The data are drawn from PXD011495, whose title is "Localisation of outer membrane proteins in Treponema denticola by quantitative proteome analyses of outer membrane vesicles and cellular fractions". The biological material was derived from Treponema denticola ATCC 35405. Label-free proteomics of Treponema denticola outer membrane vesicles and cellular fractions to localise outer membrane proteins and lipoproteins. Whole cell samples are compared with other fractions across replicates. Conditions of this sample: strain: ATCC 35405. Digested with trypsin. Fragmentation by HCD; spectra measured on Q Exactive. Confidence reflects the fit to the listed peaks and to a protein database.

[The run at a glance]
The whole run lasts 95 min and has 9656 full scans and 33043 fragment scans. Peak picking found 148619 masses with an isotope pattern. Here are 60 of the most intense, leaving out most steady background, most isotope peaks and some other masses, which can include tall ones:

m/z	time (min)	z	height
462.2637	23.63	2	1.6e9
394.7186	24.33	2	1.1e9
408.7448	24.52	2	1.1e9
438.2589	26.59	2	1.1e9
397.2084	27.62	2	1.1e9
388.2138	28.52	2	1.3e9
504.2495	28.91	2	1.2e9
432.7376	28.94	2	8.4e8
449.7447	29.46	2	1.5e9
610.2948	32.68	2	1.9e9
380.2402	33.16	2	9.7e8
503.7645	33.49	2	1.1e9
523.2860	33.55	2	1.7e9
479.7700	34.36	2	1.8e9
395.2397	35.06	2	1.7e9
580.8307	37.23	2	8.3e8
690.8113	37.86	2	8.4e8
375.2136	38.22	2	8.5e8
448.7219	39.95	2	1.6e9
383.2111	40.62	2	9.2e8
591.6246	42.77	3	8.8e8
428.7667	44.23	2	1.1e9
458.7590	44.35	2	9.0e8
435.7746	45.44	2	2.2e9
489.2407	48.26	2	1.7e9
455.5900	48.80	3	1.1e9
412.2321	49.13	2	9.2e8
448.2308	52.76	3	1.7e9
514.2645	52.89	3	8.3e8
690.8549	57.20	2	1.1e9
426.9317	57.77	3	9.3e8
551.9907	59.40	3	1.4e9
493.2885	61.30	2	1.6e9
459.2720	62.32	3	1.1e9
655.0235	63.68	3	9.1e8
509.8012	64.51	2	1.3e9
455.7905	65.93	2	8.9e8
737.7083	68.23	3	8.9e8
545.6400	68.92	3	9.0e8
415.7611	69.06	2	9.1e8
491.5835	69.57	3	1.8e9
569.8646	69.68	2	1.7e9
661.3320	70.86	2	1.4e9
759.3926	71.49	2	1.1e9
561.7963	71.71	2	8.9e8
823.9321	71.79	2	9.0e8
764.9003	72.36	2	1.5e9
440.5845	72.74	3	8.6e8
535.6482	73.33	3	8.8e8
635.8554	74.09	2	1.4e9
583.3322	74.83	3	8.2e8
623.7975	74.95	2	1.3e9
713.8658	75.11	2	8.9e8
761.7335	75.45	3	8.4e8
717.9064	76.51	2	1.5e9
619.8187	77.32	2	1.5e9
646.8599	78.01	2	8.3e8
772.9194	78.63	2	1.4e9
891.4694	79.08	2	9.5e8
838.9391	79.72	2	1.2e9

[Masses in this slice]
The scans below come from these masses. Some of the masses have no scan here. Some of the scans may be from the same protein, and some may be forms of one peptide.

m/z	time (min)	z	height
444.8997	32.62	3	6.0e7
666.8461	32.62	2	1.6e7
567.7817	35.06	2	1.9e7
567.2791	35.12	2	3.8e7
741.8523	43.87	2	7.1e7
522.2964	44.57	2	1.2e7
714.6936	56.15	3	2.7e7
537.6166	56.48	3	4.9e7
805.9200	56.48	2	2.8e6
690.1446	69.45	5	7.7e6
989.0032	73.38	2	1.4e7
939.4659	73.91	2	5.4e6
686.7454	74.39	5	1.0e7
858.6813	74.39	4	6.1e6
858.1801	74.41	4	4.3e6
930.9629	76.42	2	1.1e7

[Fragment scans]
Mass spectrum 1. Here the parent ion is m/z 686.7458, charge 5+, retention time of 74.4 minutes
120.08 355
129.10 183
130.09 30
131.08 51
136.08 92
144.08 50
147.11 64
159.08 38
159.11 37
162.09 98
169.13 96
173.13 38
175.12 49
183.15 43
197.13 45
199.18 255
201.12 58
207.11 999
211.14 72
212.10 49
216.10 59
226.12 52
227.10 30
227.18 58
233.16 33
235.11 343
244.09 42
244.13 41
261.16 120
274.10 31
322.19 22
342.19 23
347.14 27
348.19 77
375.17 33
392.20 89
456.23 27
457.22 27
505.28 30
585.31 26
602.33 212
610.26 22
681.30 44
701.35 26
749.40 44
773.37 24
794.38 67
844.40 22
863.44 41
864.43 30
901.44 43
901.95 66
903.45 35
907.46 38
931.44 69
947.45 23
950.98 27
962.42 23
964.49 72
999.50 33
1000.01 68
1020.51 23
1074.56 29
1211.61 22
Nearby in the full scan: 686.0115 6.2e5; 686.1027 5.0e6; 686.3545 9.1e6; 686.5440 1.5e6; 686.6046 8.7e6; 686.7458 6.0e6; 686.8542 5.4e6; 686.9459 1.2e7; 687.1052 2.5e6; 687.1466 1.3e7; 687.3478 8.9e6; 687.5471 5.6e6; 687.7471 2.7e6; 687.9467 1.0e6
Proposed peptide: SFLISADQAHALHPNYTEKNDITNFPLMNK (90%)
Assigned peaks:
120.08 355 F immonium
129.10 183 y(1)-H2O
130.09 30 y(1)-NH3
131.08 51 y(2)++
136.08 92 Y immonium
144.08 50 ?
147.11 64 y(1)
159.08 38 internal SA
159.11 37 ?
162.09 98 ?
169.13 96 ?
173.13 38 internal IS-CO
175.12 49 ?
183.15 43 internal PL-CO
197.13 45 ?
199.18 255 internal LI-CO
201.12 58 internal IS
207.11 999 a(2)
211.14 72 internal PL
212.10 49 internal PN
216.10 59 internal TN
226.12 52 ?
227.10 30 ?
227.18 58 internal LI
233.16 33 ?
235.11 343 b(2)
244.09 42 internal DQ
244.13 41 y(2)-NH3
261.16 120 y(2)
274.10 31 internal SAD
322.19 22 internal HAL
342.19 23 internal PLM
347.14 27 ?
348.19 77 b(3)
375.17 33 y(3)-NH3
392.20 89 y(3)
456.23 27 internal PLMN
457.22 27 ?
505.28 30 y(4)
585.31 26 y(5)-NH3
602.33 212 y(5)
610.26 22 ?
681.30 44 ?
701.35 26 ?
749.40 44 y(6)
773.37 24 ?
794.38 67 ?
844.40 22 ?
863.44 41 y(7)
864.43 30 ?
901.44 43 ?
901.95 66 ?
903.45 35 ?
907.46 38 ?
931.44 69 ?
947.45 23 ?
950.98 27 ?
962.42 23 ?
964.49 72 y(8)
999.50 33 ?
1000.01 68 ?
1020.51 23 ?
1074.56 29 ?
1211.61 22 ?

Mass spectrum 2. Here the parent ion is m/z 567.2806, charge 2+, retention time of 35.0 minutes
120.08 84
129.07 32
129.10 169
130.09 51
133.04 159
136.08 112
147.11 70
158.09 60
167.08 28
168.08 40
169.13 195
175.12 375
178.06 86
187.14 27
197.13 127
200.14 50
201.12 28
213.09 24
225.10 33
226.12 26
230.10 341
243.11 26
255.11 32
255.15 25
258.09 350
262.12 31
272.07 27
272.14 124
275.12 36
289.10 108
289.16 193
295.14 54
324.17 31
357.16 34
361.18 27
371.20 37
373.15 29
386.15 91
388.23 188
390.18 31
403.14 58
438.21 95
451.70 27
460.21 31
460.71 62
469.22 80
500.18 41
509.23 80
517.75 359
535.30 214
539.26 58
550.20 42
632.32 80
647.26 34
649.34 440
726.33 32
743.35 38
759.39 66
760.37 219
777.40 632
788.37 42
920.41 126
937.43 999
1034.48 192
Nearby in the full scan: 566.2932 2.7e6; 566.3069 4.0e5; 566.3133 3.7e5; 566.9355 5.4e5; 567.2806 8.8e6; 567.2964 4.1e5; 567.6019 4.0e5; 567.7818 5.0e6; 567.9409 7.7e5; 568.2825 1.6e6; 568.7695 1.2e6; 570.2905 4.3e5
Proposed peptide: VPC(cam)QNFVNR (99%)
Assigned peaks:
120.08 84 F immonium
129.07 32 ?
129.10 169 ?
130.09 51 ?
133.04 159 C(cam) immonium
136.08 112 ?
147.11 70 ?
158.09 60 y(1)-NH3
167.08 28 ?
168.08 40 ?
169.13 195 a(2)
175.12 375 y(1)
178.06 86 ?
187.14 27 ?
197.13 127 b(2)
200.14 50 ?
201.12 28 ?
213.09 24 ?
225.10 33 ?
226.12 26 ?
230.10 341 internal PC(cam)-CO
243.11 26 internal QN
255.11 32 ?
255.15 25 ?
258.09 350 internal PC(cam)
262.12 31 internal NF
272.07 27 ?
272.14 124 y(2)-NH3
275.12 36 ?
289.10 108 internal C(cam)Q
289.16 193 y(2)
295.14 54 ?
324.17 31 ?
357.16 34 b(3)
361.18 27 ?
371.20 37 y(3)-NH3
373.15 29 ?
386.15 91 internal PC(cam)Q
388.23 188 y(3)
390.18 31 internal QNF
403.14 58 internal C(cam)QN
438.21 95 ?
451.70 27 ?
460.21 31 ?
460.71 62 y(7)-NH3++
469.22 80 y(7)++
500.18 41 ?
509.23 80 y(8)-NH3++
517.75 359 y(8)++
535.30 214 y(4)
539.26 58 ?
550.20 42 ?
632.32 80 y(5)-NH3
647.26 34 internal PC(cam)QNF
649.34 440 y(5)
726.33 32 ?
743.35 38 ?
759.39 66 ?
760.37 219 y(6)-NH3
777.40 632 y(6)
788.37 42 ?
920.41 126 y(7)-NH3
937.43 999 y(7)
1034.48 192 y(8)

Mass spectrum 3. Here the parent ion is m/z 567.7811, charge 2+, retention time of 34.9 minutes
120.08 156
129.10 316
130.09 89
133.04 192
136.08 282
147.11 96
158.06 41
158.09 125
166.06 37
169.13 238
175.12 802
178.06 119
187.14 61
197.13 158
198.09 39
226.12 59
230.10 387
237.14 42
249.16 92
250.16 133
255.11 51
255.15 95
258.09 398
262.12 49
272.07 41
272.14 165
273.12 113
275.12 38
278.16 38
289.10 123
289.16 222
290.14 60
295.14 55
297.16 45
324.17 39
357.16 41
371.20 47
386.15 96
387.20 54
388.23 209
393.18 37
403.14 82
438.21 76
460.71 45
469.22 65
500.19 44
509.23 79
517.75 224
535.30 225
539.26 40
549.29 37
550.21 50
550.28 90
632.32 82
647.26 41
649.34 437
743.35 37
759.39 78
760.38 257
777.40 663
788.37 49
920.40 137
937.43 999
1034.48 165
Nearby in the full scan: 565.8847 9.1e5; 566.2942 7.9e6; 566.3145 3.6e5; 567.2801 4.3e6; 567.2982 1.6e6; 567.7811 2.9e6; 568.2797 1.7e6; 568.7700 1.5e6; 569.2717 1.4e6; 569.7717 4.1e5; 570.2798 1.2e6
Proposed peptide: VPC(cam)QNFVNR via the M+1 peak (99%)
Assigned peaks:
120.08 156 F immonium
129.10 316 ?
130.09 89 ?
133.04 192 C(cam) immonium
136.08 282 ?
147.11 96 ?
158.06 41 ?
158.09 125 y(1)-NH3
166.06 37 ?
169.13 238 a(2)
175.12 802 y(1)
178.06 119 ?
187.14 61 ?
197.13 158 b(2)
198.09 39 ?
226.12 59 ?
230.10 387 internal PC(cam)-CO
237.14 42 ?
249.16 92 ?
250.16 133 ?
255.11 51 ?
255.15 95 ?
258.09 398 internal PC(cam)
262.12 49 internal NF
272.07 41 ?
272.14 165 y(2)-NH3
273.12 113 ?
275.12 38 ?
278.16 38 ?
289.10 123 internal C(cam)Q
289.16 222 y(2)
290.14 60 ?
295.14 55 ?
297.16 45 ?
324.17 39 ?
357.16 41 b(3)
371.20 47 y(3)-NH3
386.15 96 internal PC(cam)Q
387.20 54 ?
388.23 209 y(3)
393.18 37 ?
403.14 82 internal C(cam)QN
438.21 76 ?
460.71 45 y(7)-NH3++
469.22 65 y(7)++
500.19 44 internal PC(cam)QN
509.23 79 y(8)-NH3++
517.75 224 y(8)++
535.30 225 y(4)
539.26 40 ?
549.29 37 ?
550.21 50 internal C(cam)QNF
550.28 90 ?
632.32 82 y(5)-NH3
647.26 41 internal PC(cam)QNF
649.34 437 y(5)
743.35 37 ?
759.39 78 ?
760.38 257 y(6)-NH3
777.40 663 y(6)
788.37 49 ?
920.40 137 y(7)-NH3
937.43 999 y(7)
1034.48 165 y(8)

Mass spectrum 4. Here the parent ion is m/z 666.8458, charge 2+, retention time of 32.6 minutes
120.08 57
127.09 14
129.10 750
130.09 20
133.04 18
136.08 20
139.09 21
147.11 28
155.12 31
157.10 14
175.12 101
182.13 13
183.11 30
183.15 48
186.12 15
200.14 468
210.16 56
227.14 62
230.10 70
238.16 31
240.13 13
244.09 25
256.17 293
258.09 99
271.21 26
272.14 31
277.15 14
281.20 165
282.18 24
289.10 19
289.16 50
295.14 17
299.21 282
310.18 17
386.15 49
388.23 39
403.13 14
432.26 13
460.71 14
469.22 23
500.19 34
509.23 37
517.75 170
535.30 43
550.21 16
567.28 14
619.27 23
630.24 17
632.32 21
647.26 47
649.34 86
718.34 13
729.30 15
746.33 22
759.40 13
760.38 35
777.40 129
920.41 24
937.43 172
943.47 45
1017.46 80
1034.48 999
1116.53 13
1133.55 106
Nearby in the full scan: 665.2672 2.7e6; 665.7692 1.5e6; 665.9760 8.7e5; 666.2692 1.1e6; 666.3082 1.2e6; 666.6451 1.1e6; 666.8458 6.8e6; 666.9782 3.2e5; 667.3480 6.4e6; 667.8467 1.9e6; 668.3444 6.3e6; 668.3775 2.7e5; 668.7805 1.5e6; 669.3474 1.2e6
Relative to scan 2, this peptide measures about 199.13 Da heavier. Recurring here: that scan's y(3), y(4), y(5), y(6), y(7), y(7)++, y(8) and y(8)++.
Proposed peptide: AKVPC(cam)QNFVNR (99%)
Assigned peaks:
120.08 57 F immonium
127.09 14 ?
129.10 750 ?
130.09 20 ?
133.04 18 C(cam) immonium
136.08 20 ?
139.09 21 ?
147.11 28 ?
155.12 31 ?
157.10 14 ?
175.12 101 y(1)
182.13 13 b(2)-H2O
183.11 30 b(2)-NH3
183.15 48 ?
186.12 15 ?
200.14 468 b(2)
210.16 56 ?
227.14 62 ?
230.10 70 internal PC(cam)-CO
238.16 31 ?
240.13 13 ?
244.09 25 ?
256.17 293 ?
258.09 99 internal PC(cam)
271.21 26 a(3)
272.14 31 y(2)-NH3
277.15 14 ?
281.20 165 b(3)-H2O
282.18 24 ?
289.10 19 internal C(cam)Q
289.16 50 y(2)
295.14 17 ?
299.21 282 b(3)
310.18 17 ?
386.15 49 internal PC(cam)Q
388.23 39 y(3)
403.13 14 ?
432.26 13 ?
460.71 14 y(7)-NH3++
469.22 23 y(7)++
500.19 34 internal PC(cam)QN
509.23 37 y(8)-NH3++
517.75 170 y(8)++
535.30 43 y(4)
550.21 16 internal C(cam)QNF
567.28 14 y(9)++
619.27 23 ?
630.24 17 ?
632.32 21 y(5)-NH3
647.26 47 internal PC(cam)QNF
649.34 86 y(5)
718.34 13 ?
729.30 15 ?
746.33 22 internal PC(cam)QNFV
759.40 13 ?
760.38 35 y(6)-NH3
777.40 129 y(6)
920.41 24 y(7)-NH3
937.43 172 y(7)
943.47 45 ?
1017.46 80 y(8)-NH3
1034.48 999 y(8)
1116.53 13 y(9)-NH3
1133.55 106 y(9)

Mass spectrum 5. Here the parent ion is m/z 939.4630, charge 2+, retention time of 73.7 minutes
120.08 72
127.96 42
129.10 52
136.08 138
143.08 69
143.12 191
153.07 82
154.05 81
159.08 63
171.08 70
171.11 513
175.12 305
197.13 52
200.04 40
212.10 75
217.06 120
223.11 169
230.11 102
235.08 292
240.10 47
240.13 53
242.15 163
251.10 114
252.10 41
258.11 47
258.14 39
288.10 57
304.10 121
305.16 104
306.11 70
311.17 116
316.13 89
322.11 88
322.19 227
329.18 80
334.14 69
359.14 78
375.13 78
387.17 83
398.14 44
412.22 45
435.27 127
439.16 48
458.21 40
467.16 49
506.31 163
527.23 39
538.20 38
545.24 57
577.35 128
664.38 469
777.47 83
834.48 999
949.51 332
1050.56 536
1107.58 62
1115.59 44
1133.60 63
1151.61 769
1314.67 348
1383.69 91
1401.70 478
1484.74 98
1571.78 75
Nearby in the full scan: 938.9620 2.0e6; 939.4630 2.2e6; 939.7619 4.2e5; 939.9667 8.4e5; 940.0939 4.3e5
Proposed peptide: VAASM(ox)SYTTDGISAAIFR via the M+1 peak (99%)
Assigned peaks:
120.08 72 F immonium
127.96 42 ?
129.10 52 ?
136.08 138 Y immonium
143.08 69 internal AA
143.12 191 a(2)
153.07 82 ?
154.05 81 ?
159.08 63 internal AS
171.08 70 ?
171.11 513 b(2)
175.12 305 y(1)
197.13 52 ?
200.04 40 ?
212.10 75 internal AAS-H2O
217.06 120 internal SM(ox)-H2O
223.11 169 internal SY-CO
230.11 102 internal AAS
235.08 292 internal SM(ox)
240.10 47 ?
240.13 53 internal GIS-H2O
242.15 163 b(3)
251.10 114 internal SY
252.10 41 ?
258.11 47 ?
258.14 39 internal GIS
288.10 57 internal ASM(ox)-H2O
304.10 121 internal SM(ox)S-H2O
305.16 104 y(2)-NH3
306.11 70 internal ASM(ox)
311.17 116 b(4)-H2O
316.13 89 ?
322.11 88 internal SM(ox)S
322.19 227 y(2)
329.18 80 b(4)
334.14 69 ?
359.14 78 ?
375.13 78 ?
387.17 83 ?
398.14 44 internal M(ox)SY
412.22 45 b(5)-CH4SO
435.27 127 y(3)
439.16 48 ?
458.21 40 b(5)-H2O
467.16 49 ?
506.31 163 y(4)
527.23 39 ?
538.20 38 ?
545.24 57 b(6)-H2O
577.35 128 y(5)
664.38 469 y(6)
777.47 83 y(7)
834.48 999 y(8)
949.51 332 y(9)
1050.56 536 y(10)
1107.58 62 ?
1115.59 44 ?
1133.60 63 y(11)-H2O
1151.61 769 y(11)
1314.67 348 y(12)
1383.69 91 y(13)-H2O
1401.70 478 y(13)
1484.74 98 y(14)-CH4SO
1571.78 75 y(15)-CH4SO

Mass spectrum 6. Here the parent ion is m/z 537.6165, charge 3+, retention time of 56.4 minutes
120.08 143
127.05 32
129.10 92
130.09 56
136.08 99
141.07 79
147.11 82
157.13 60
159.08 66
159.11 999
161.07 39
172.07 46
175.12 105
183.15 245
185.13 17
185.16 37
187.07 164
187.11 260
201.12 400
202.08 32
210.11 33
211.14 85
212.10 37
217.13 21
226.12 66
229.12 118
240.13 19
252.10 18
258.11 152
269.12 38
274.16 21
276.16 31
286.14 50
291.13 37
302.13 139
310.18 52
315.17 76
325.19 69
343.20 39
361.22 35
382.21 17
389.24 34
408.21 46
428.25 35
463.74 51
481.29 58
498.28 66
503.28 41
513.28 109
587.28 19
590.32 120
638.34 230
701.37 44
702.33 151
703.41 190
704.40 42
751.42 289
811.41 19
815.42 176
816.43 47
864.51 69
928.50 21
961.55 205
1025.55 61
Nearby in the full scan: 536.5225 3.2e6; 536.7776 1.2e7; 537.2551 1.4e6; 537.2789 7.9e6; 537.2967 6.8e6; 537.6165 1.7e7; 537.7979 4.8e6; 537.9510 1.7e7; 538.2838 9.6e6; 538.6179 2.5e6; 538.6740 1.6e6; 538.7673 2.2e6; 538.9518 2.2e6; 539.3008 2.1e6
Proposed peptide: SVDIGNPILGM(ox)HSVR (99%)
Assigned peaks:
120.08 143 ?
127.05 32 ?
129.10 92 ?
130.09 56 ?
136.08 99 ?
141.07 79 ?
147.11 82 ?
157.13 60 ?
159.08 66 ?
159.11 999 a(2)
161.07 39 ?
172.07 46 ?
175.12 105 y(1)
183.15 245 ?
185.13 17 ?
185.16 37 ?
187.07 164 ?
187.11 260 b(2)
201.12 400 ?
202.08 32 ?
210.11 33 ?
211.14 85 ?
212.10 37 ?
217.13 21 ?
226.12 66 ?
229.12 118 ?
240.13 19 ?
252.10 18 ?
258.11 152 ?
269.12 38 internal GNP
274.16 21 ?
276.16 31 ?
286.14 50 internal DIG
291.13 37 ?
302.13 139 b(3)
310.18 52 ?
315.17 76 ?
325.19 69 internal NPI
343.20 39 ?
361.22 35 y(3)
382.21 17 internal IGNP
389.24 34 ?
408.21 46 y(7)++
428.25 35 ?
463.74 51 ?
481.29 58 ?
498.28 66 ?
503.28 41 ?
513.28 109 y(9)++
587.28 19 ?
590.32 120 ?
638.34 230 y(6)-CH4SO
701.37 44 ?
702.33 151 y(6)
703.41 190 ?
704.40 42 ?
751.42 289 y(7)-CH4SO
811.41 19 ?
815.42 176 y(7)
816.43 47 ?
864.51 69 ?
928.50 21 y(8)
961.55 205 y(9)-CH4SO
1025.55 61 y(9)
Probably co-isolated: ADAILSNLEK (2+, m/z 537.30): y(1) 147.11, b(2) 187.07, b(3) 258.11, y(2) 276.16, y(3) 389.24, y(4) 503.28, y(5) 590.32

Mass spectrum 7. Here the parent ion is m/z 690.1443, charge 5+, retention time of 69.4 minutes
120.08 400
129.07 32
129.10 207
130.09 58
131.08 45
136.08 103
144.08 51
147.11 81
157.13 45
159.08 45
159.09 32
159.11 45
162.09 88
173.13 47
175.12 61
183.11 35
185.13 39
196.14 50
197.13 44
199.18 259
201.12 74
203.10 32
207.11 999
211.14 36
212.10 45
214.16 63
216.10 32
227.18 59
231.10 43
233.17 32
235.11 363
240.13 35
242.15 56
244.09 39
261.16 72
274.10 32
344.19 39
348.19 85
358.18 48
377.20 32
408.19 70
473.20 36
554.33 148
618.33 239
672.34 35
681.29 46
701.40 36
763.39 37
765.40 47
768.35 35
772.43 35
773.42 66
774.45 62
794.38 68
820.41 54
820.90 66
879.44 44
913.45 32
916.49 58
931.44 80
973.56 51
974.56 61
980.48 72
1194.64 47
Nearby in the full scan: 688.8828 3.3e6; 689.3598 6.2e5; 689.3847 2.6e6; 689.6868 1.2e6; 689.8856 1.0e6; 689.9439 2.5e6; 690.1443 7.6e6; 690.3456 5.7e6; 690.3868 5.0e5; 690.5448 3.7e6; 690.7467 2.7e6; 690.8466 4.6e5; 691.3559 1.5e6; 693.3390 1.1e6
Proposed peptide: SFLISADQAHALHPNYTEKNDITNFPLM(ox)NK via the M+1 peak (85%)
Assigned peaks:
120.08 400 F immonium
129.07 32 ?
129.10 207 y(1)-H2O
130.09 58 y(1)-NH3
131.08 45 y(2)++
136.08 103 Y immonium
144.08 51 ?
147.11 81 y(1)
157.13 45 internal AL-CO
159.08 45 internal SA
159.09 32 ?
159.11 45 ?
162.09 88 ?
173.13 47 internal IS-CO
175.12 61 ?
183.11 35 internal IS-H2O
185.13 39 internal AL
196.14 50 ?
197.13 44 ?
199.18 259 internal LI-CO
201.12 74 internal IS
203.10 32 internal TE-CO
207.11 999 a(2)
211.14 36 internal PL
212.10 45 internal PN
214.16 63 ?
216.10 32 internal TN
227.18 59 internal LI
231.10 43 internal TE
233.17 32 ?
235.11 363 b(2)
240.13 35 ?
242.15 56 ?
244.09 39 internal DQ
261.16 72 y(2)
274.10 32 internal SAD
344.19 39 y(3)-CH4SO
348.19 85 b(3)
358.18 48 internal PLM(ox)
377.20 32 ?
408.19 70 y(3)
473.20 36 ?
554.33 148 y(5)-CH4SO
618.33 239 y(5)
672.34 35 ?
681.29 46 ?
701.40 36 ?
763.39 37 ?
765.40 47 y(6)
768.35 35 ?
772.43 35 ?
773.42 66 ?
774.45 62 ?
794.38 68 ?
820.41 54 ?
820.90 66 ?
879.44 44 y(7)
913.45 32 y(15)-H2O++
916.49 58 y(8)-CH4SO
931.44 80 ?
973.56 51 ?
974.56 61 ?
980.48 72 y(8)
1194.64 47 ?

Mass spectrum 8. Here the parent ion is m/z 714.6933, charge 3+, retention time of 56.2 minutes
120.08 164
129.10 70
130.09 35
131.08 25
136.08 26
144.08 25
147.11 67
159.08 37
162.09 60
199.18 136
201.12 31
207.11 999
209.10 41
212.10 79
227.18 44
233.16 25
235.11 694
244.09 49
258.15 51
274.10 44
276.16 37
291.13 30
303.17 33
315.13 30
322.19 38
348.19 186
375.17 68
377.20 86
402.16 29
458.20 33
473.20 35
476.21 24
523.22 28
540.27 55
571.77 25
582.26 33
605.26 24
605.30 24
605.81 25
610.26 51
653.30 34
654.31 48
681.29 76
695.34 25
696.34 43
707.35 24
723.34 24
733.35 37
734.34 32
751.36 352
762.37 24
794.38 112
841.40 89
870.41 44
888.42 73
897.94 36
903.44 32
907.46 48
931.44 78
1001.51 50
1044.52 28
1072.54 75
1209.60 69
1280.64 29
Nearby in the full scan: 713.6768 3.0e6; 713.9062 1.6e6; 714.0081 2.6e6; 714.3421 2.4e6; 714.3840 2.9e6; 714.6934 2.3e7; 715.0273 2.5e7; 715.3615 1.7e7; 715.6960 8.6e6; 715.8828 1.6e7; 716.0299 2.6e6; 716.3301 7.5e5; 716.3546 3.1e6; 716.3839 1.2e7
Relative to scan 1, this peptide measures about 1287.63 Da lighter. Shared peaks include that scan's b(2), b(3) and y(1).
Proposed peptide: SFLISADQAHALHPNYTEK (99%)
Assigned peaks:
120.08 164 F immonium
129.10 70 y(1)-H2O
130.09 35 y(1)-NH3
131.08 25 internal SA-CO
136.08 26 Y immonium
144.08 25 ?
147.11 67 y(1)
159.08 37 internal SA
162.09 60 ?
199.18 136 internal LI-CO
201.12 31 internal IS
207.11 999 a(2)
209.10 41 internal AH
212.10 79 internal PN
227.18 44 internal LI
233.16 25 ?
235.11 694 b(2)
244.09 49 internal DQ
258.15 51 y(2)-H2O
274.10 44 internal SAD
276.16 37 y(2)
291.13 30 ?
303.17 33 ?
315.13 30 internal ADQ
322.19 38 internal HAL
348.19 186 b(3)
375.17 68 internal PNY
377.20 86 y(3)
402.16 29 internal SADQ
458.20 33 ?
473.20 35 ?
476.21 24 internal PNYT
523.22 28 ?
540.27 55 y(4)
571.77 25 ?
582.26 33 ?
605.26 24 internal PNYTE
605.30 24 y(10)++
605.81 25 y(10)++ isotope
610.26 51 ?
653.30 34 ?
654.31 48 y(5)
681.29 76 ?
695.34 25 ?
696.34 43 ?
707.35 24 ?
723.34 24 ?
733.35 37 y(6)-H2O
734.34 32 y(6)-NH3
751.36 352 y(6)
762.37 24 y(13)++
794.38 112 ?
841.40 89 y(15)++
870.41 44 y(7)-H2O
888.42 73 y(7)
897.94 36 y(16)++
903.44 32 ?
907.46 48 ?
931.44 78 ?
1001.51 50 y(8)
1044.52 28 ?
1072.54 75 y(9)
1209.60 69 y(10)
1280.64 29 y(11)

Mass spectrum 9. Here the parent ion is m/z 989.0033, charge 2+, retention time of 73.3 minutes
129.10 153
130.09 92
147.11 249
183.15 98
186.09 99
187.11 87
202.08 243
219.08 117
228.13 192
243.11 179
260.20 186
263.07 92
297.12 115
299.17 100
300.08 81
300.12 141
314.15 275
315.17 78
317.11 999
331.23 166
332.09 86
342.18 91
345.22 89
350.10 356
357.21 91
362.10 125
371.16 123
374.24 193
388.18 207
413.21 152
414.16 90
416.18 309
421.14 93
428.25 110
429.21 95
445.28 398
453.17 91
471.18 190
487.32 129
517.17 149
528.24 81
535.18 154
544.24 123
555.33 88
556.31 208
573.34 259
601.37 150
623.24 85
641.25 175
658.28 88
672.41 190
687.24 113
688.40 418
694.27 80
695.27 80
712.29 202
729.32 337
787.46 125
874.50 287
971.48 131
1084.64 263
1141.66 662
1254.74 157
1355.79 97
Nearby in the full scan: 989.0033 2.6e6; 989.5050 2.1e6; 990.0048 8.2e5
Proposed peptide: SDM(ox)AGGSTIGPISVSNLNIK (99%)
Assigned peaks:
129.10 153 y(1)-H2O
130.09 92 y(1)-NH3
147.11 249 y(1)
183.15 98 ?
186.09 99 internal AGG
187.11 87 ?
202.08 243 internal GGS
219.08 117 ?
228.13 192 ?
243.11 179 ?
260.20 186 y(2)
263.07 92 ?
297.12 115 ?
299.17 100 ?
300.08 81 ?
300.12 141 ?
314.15 275 ?
315.17 78 internal SNL
317.11 999 ?
331.23 166 ?
332.09 86 b(3)-H2O
342.18 91 internal NLN
345.22 89 ?
350.10 356 b(3)
357.21 91 y(3)-NH3
362.10 125 ?
371.16 123 ?
374.24 193 y(3)
388.18 207 internal SVSN
413.21 152 ?
414.16 90 b(5)-CH4SO
416.18 309 ?
421.14 93 b(4)
428.25 110 ?
429.21 95 internal SNLN
445.28 398 ?
453.17 91 ?
471.18 190 b(6)-CH4SO
487.32 129 y(4)
517.17 149 b(6)-H2O
528.24 81 ?
535.18 154 b(6)
544.24 123 ?
555.33 88 ?
556.31 208 ?
573.34 259 ?
601.37 150 y(5)
623.24 85 ?
641.25 175 ?
658.28 88 ?
672.41 190 ?
687.24 113 ?
688.40 418 y(6)
694.27 80 ?
695.27 80 ?
712.29 202 ?
729.32 337 ?
787.46 125 y(7)
874.50 287 y(8)
971.48 131 ?
1084.64 263 y(10)
1141.66 662 y(11)
1254.74 157 y(12)
1355.79 97 y(13)

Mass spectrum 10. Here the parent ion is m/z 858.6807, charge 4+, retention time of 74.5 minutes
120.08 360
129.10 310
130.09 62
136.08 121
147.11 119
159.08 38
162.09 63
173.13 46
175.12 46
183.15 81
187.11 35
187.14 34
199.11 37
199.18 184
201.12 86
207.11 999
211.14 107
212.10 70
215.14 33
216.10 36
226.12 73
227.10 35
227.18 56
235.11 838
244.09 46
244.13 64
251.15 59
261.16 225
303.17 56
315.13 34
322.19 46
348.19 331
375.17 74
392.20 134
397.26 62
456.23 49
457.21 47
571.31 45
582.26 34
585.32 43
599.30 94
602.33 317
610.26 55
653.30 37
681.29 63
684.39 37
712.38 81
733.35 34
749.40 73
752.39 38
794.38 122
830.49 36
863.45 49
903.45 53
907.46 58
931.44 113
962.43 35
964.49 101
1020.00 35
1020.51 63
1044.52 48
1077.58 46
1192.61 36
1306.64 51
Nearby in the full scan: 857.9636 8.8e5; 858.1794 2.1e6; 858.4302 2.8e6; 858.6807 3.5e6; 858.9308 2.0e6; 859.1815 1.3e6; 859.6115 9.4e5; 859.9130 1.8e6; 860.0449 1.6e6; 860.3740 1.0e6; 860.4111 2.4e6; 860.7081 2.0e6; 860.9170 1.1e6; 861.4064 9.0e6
Proposed peptide: SFLISADQAHALHPNYTEKNDITNFPLMNK via the M+2 peak (90%)
Assigned peaks:
120.08 360 F immonium
129.10 310 y(1)-H2O
130.09 62 y(1)-NH3
136.08 121 Y immonium
147.11 119 y(1)
159.08 38 internal SA
162.09 63 ?
173.13 46 internal IS-CO
175.12 46 ?
183.15 81 internal PL-CO
187.11 35 ?
187.14 34 internal IT-CO
199.11 37 ?
199.18 184 internal LI-CO
201.12 86 internal IS
207.11 999 a(2)
211.14 107 internal PL
212.10 70 internal PN
215.14 33 internal IT
216.10 36 internal TN
226.12 73 ?
227.10 35 ?
227.18 56 internal LI
235.11 838 b(2)
244.09 46 internal DQ
244.13 64 y(2)-NH3
251.15 59 internal LH
261.16 225 y(2)
303.17 56 ?
315.13 34 internal ADQ
322.19 46 internal HAL
348.19 331 b(3)
375.17 74 y(3)-NH3
392.20 134 y(3)
397.26 62 ?
456.23 49 internal PLMN
457.21 47 ?
571.31 45 ?
582.26 34 ?
585.32 43 ?
599.30 94 ?
602.33 317 y(5)
610.26 55 ?
653.30 37 ?
681.29 63 ?
684.39 37 ?
712.38 81 ?
733.35 34 internal PNYTEK
749.40 73 y(6)
752.39 38 ?
794.38 122 ?
830.49 36 ?
863.45 49 y(7)
903.45 53 ?
907.46 58 ?
931.44 113 ?
962.43 35 ?
964.49 101 y(8)
1020.00 35 y(17)++
1020.51 63 ?
1044.52 48 ?
1077.58 46 y(9)
1192.61 36 y(10)
1306.64 51 y(11)

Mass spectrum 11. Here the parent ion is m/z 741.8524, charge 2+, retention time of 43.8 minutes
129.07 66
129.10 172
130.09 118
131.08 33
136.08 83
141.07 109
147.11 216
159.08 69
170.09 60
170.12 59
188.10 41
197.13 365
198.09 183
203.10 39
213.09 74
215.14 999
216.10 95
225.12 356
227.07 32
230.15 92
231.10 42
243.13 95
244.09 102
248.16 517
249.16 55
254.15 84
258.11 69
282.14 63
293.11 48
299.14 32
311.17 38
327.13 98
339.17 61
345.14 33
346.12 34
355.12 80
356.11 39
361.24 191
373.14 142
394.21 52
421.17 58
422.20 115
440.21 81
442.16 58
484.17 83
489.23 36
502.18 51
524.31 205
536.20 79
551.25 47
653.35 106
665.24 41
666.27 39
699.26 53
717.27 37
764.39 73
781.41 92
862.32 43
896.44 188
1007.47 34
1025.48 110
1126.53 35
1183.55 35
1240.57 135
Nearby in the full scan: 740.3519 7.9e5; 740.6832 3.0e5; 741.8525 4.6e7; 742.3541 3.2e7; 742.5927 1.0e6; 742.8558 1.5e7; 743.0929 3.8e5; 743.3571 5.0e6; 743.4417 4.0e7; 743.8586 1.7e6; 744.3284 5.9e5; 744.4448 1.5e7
Proposed peptide: ELGGTEDQEYITK (99%)
Assigned peaks:
129.07 66 ?
129.10 172 y(1)-H2O
130.09 118 y(1)-NH3
131.08 33 internal GT-CO
136.08 83 Y immonium
141.07 109 internal GT-H2O
147.11 216 y(1)
159.08 69 internal GT
170.09 60 ?
170.12 59 ?
188.10 41 ?
197.13 365 ?
198.09 183 internal GGT-H2O
203.10 39 internal TE-CO
213.09 74 internal TE-H2O
215.14 999 a(2)
216.10 95 internal GGT
225.12 356 b(2)-H2O
227.07 32 ?
230.15 92 y(2)-H2O
231.10 42 internal TE
243.13 95 b(2)
244.09 102 internal DQ
248.16 517 y(2)
249.16 55 ?
254.15 84 ?
258.11 69 internal QE
282.14 63 b(3)-H2O
293.11 48 internal EY
299.14 32 ?
311.17 38 ?
327.13 98 ?
339.17 61 b(4)-H2O
345.14 33 internal GGTE
346.12 34 internal TED
355.12 80 internal EDQ-H2O
356.11 39 ?
361.24 191 y(3)
373.14 142 internal EDQ
394.21 52 ?
421.17 58 internal QEY
422.20 115 ?
440.21 81 b(5)-H2O
442.16 58 ?
484.17 83 ?
489.23 36 ?
502.18 51 internal EDQE
524.31 205 y(4)
536.20 79 internal DQEY
551.25 47 ?
653.35 106 y(5)
665.24 41 ?
666.27 39 ?
699.26 53 ?
717.27 37 ?
764.39 73 y(6)-NH3
781.41 92 y(6)
862.32 43 ?
896.44 188 y(7)
1007.47 34 y(8)-H2O
1025.48 110 y(8)
1126.53 35 y(9)
1183.55 35 y(10)
1240.57 135 y(11)

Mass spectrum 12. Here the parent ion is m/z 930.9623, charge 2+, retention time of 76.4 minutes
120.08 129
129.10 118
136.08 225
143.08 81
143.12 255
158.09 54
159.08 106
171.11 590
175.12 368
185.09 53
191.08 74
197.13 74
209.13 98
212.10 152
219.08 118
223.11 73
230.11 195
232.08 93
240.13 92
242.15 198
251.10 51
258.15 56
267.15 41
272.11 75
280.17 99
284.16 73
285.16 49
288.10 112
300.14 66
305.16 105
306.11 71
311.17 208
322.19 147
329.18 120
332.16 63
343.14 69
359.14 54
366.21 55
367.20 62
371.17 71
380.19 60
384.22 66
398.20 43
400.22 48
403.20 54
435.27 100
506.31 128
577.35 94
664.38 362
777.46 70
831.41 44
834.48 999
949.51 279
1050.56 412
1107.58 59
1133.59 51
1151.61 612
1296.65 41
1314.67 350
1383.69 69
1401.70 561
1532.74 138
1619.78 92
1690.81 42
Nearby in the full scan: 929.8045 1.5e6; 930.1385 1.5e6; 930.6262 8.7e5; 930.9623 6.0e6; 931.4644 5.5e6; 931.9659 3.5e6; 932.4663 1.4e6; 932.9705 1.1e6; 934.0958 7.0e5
Proposed peptide: VAASMSYTTDGISAAIFR (99%)
Assigned peaks:
120.08 129 F immonium
129.10 118 ?
136.08 225 Y immonium
143.08 81 internal AA
143.12 255 a(2)
158.09 54 y(1)-NH3
159.08 106 internal AS
171.11 590 b(2)
175.12 368 y(1)
185.09 53 ?
191.08 74 internal SM-CO
197.13 74 ?
209.13 98 ?
212.10 152 internal AAS-H2O
219.08 118 internal SM
223.11 73 internal SY-CO
230.11 195 internal AAS
232.08 93 ?
240.13 92 internal GIS-H2O
242.15 198 b(3)
251.10 51 internal SY
258.15 56 internal GIS
267.15 41 ?
272.11 75 ?
280.17 99 ?
284.16 73 ?
285.16 49 ?
288.10 112 internal SMS-H2O
300.14 66 ?
305.16 105 y(2)-NH3
306.11 71 internal SMS
311.17 208 b(4)-H2O
322.19 147 y(2)
329.18 120 b(4)
332.16 63 ?
343.14 69 ?
359.14 54 ?
366.21 55 ?
367.20 62 ?
371.17 71 ?
380.19 60 ?
384.22 66 ?
398.20 43 ?
400.22 48 ?
403.20 54 ?
435.27 100 y(3)
506.31 128 y(4)
577.35 94 y(5)
664.38 362 y(6)
777.46 70 y(7)
831.41 44 ?
834.48 999 y(8)
949.51 279 y(9)
1050.56 412 y(10)
1107.58 59 ?
1133.59 51 y(11)-H2O
1151.61 612 y(11)
1296.65 41 y(12)-H2O
1314.67 350 y(12)
1383.69 69 y(13)-H2O
1401.70 561 y(13)
1532.74 138 y(14)
1619.78 92 y(15)
1690.81 42 y(16)

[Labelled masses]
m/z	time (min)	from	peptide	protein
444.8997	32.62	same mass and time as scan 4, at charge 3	AKVPC(cam)QNFVNR	M18 family aminopeptidase (Q73PH0)
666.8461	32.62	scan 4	AKVPC(cam)QNFVNR	M18 family aminopeptidase (Q73PH0)
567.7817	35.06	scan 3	VPC(cam)QNFVNR via the M+1 peak	M18 family aminopeptidase (Q73PH0)
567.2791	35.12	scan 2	VPC(cam)QNFVNR	M18 family aminopeptidase (Q73PH0)
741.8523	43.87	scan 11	ELGGTEDQEYITK	M18 family aminopeptidase (Q73PH0)
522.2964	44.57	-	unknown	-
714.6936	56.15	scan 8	SFLISADQAHALHPNYTEK	M18 family aminopeptidase (Q73PH0)
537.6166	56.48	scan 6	SVDIGNPILGM(ox)HSVR	M18 family aminopeptidase (Q73PH0)
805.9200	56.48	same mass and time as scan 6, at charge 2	SVDIGNPILGM(ox)HSVR	M18 family aminopeptidase (Q73PH0)
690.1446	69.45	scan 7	SFLISADQAHALHPNYTEKNDITNFPLM(ox)NK via the M+1 peak	M18 family aminopeptidase (Q73PH0)
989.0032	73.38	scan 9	SDM(ox)AGGSTIGPISVSNLNIK	M18 family aminopeptidase (Q73PH0)
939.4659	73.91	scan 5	VAASM(ox)SYTTDGISAAIFR via the M+1 peak	M18 family aminopeptidase (Q73PH0)
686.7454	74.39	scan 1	SFLISADQAHALHPNYTEKNDITNFPLMNK	M18 family aminopeptidase (Q73PH0)
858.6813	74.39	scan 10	SFLISADQAHALHPNYTEKNDITNFPLMNK via the M+2 peak	M18 family aminopeptidase (Q73PH0)
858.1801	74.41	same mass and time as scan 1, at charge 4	SFLISADQAHALHPNYTEKNDITNFPLMNK	M18 family aminopeptidase (Q73PH0)
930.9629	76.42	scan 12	VAASMSYTTDGISAAIFR	M18 family aminopeptidase (Q73PH0)

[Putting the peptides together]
- Scans 1, 2, 3, 4, 5, 6, 7, 8, 9, 10, 11 and 12: 8 peptides of M18 family aminopeptidase (TDE_0829, Q73PH0). These scans cover residues 307-336, 342-359 and 365-423 of its 430 residues.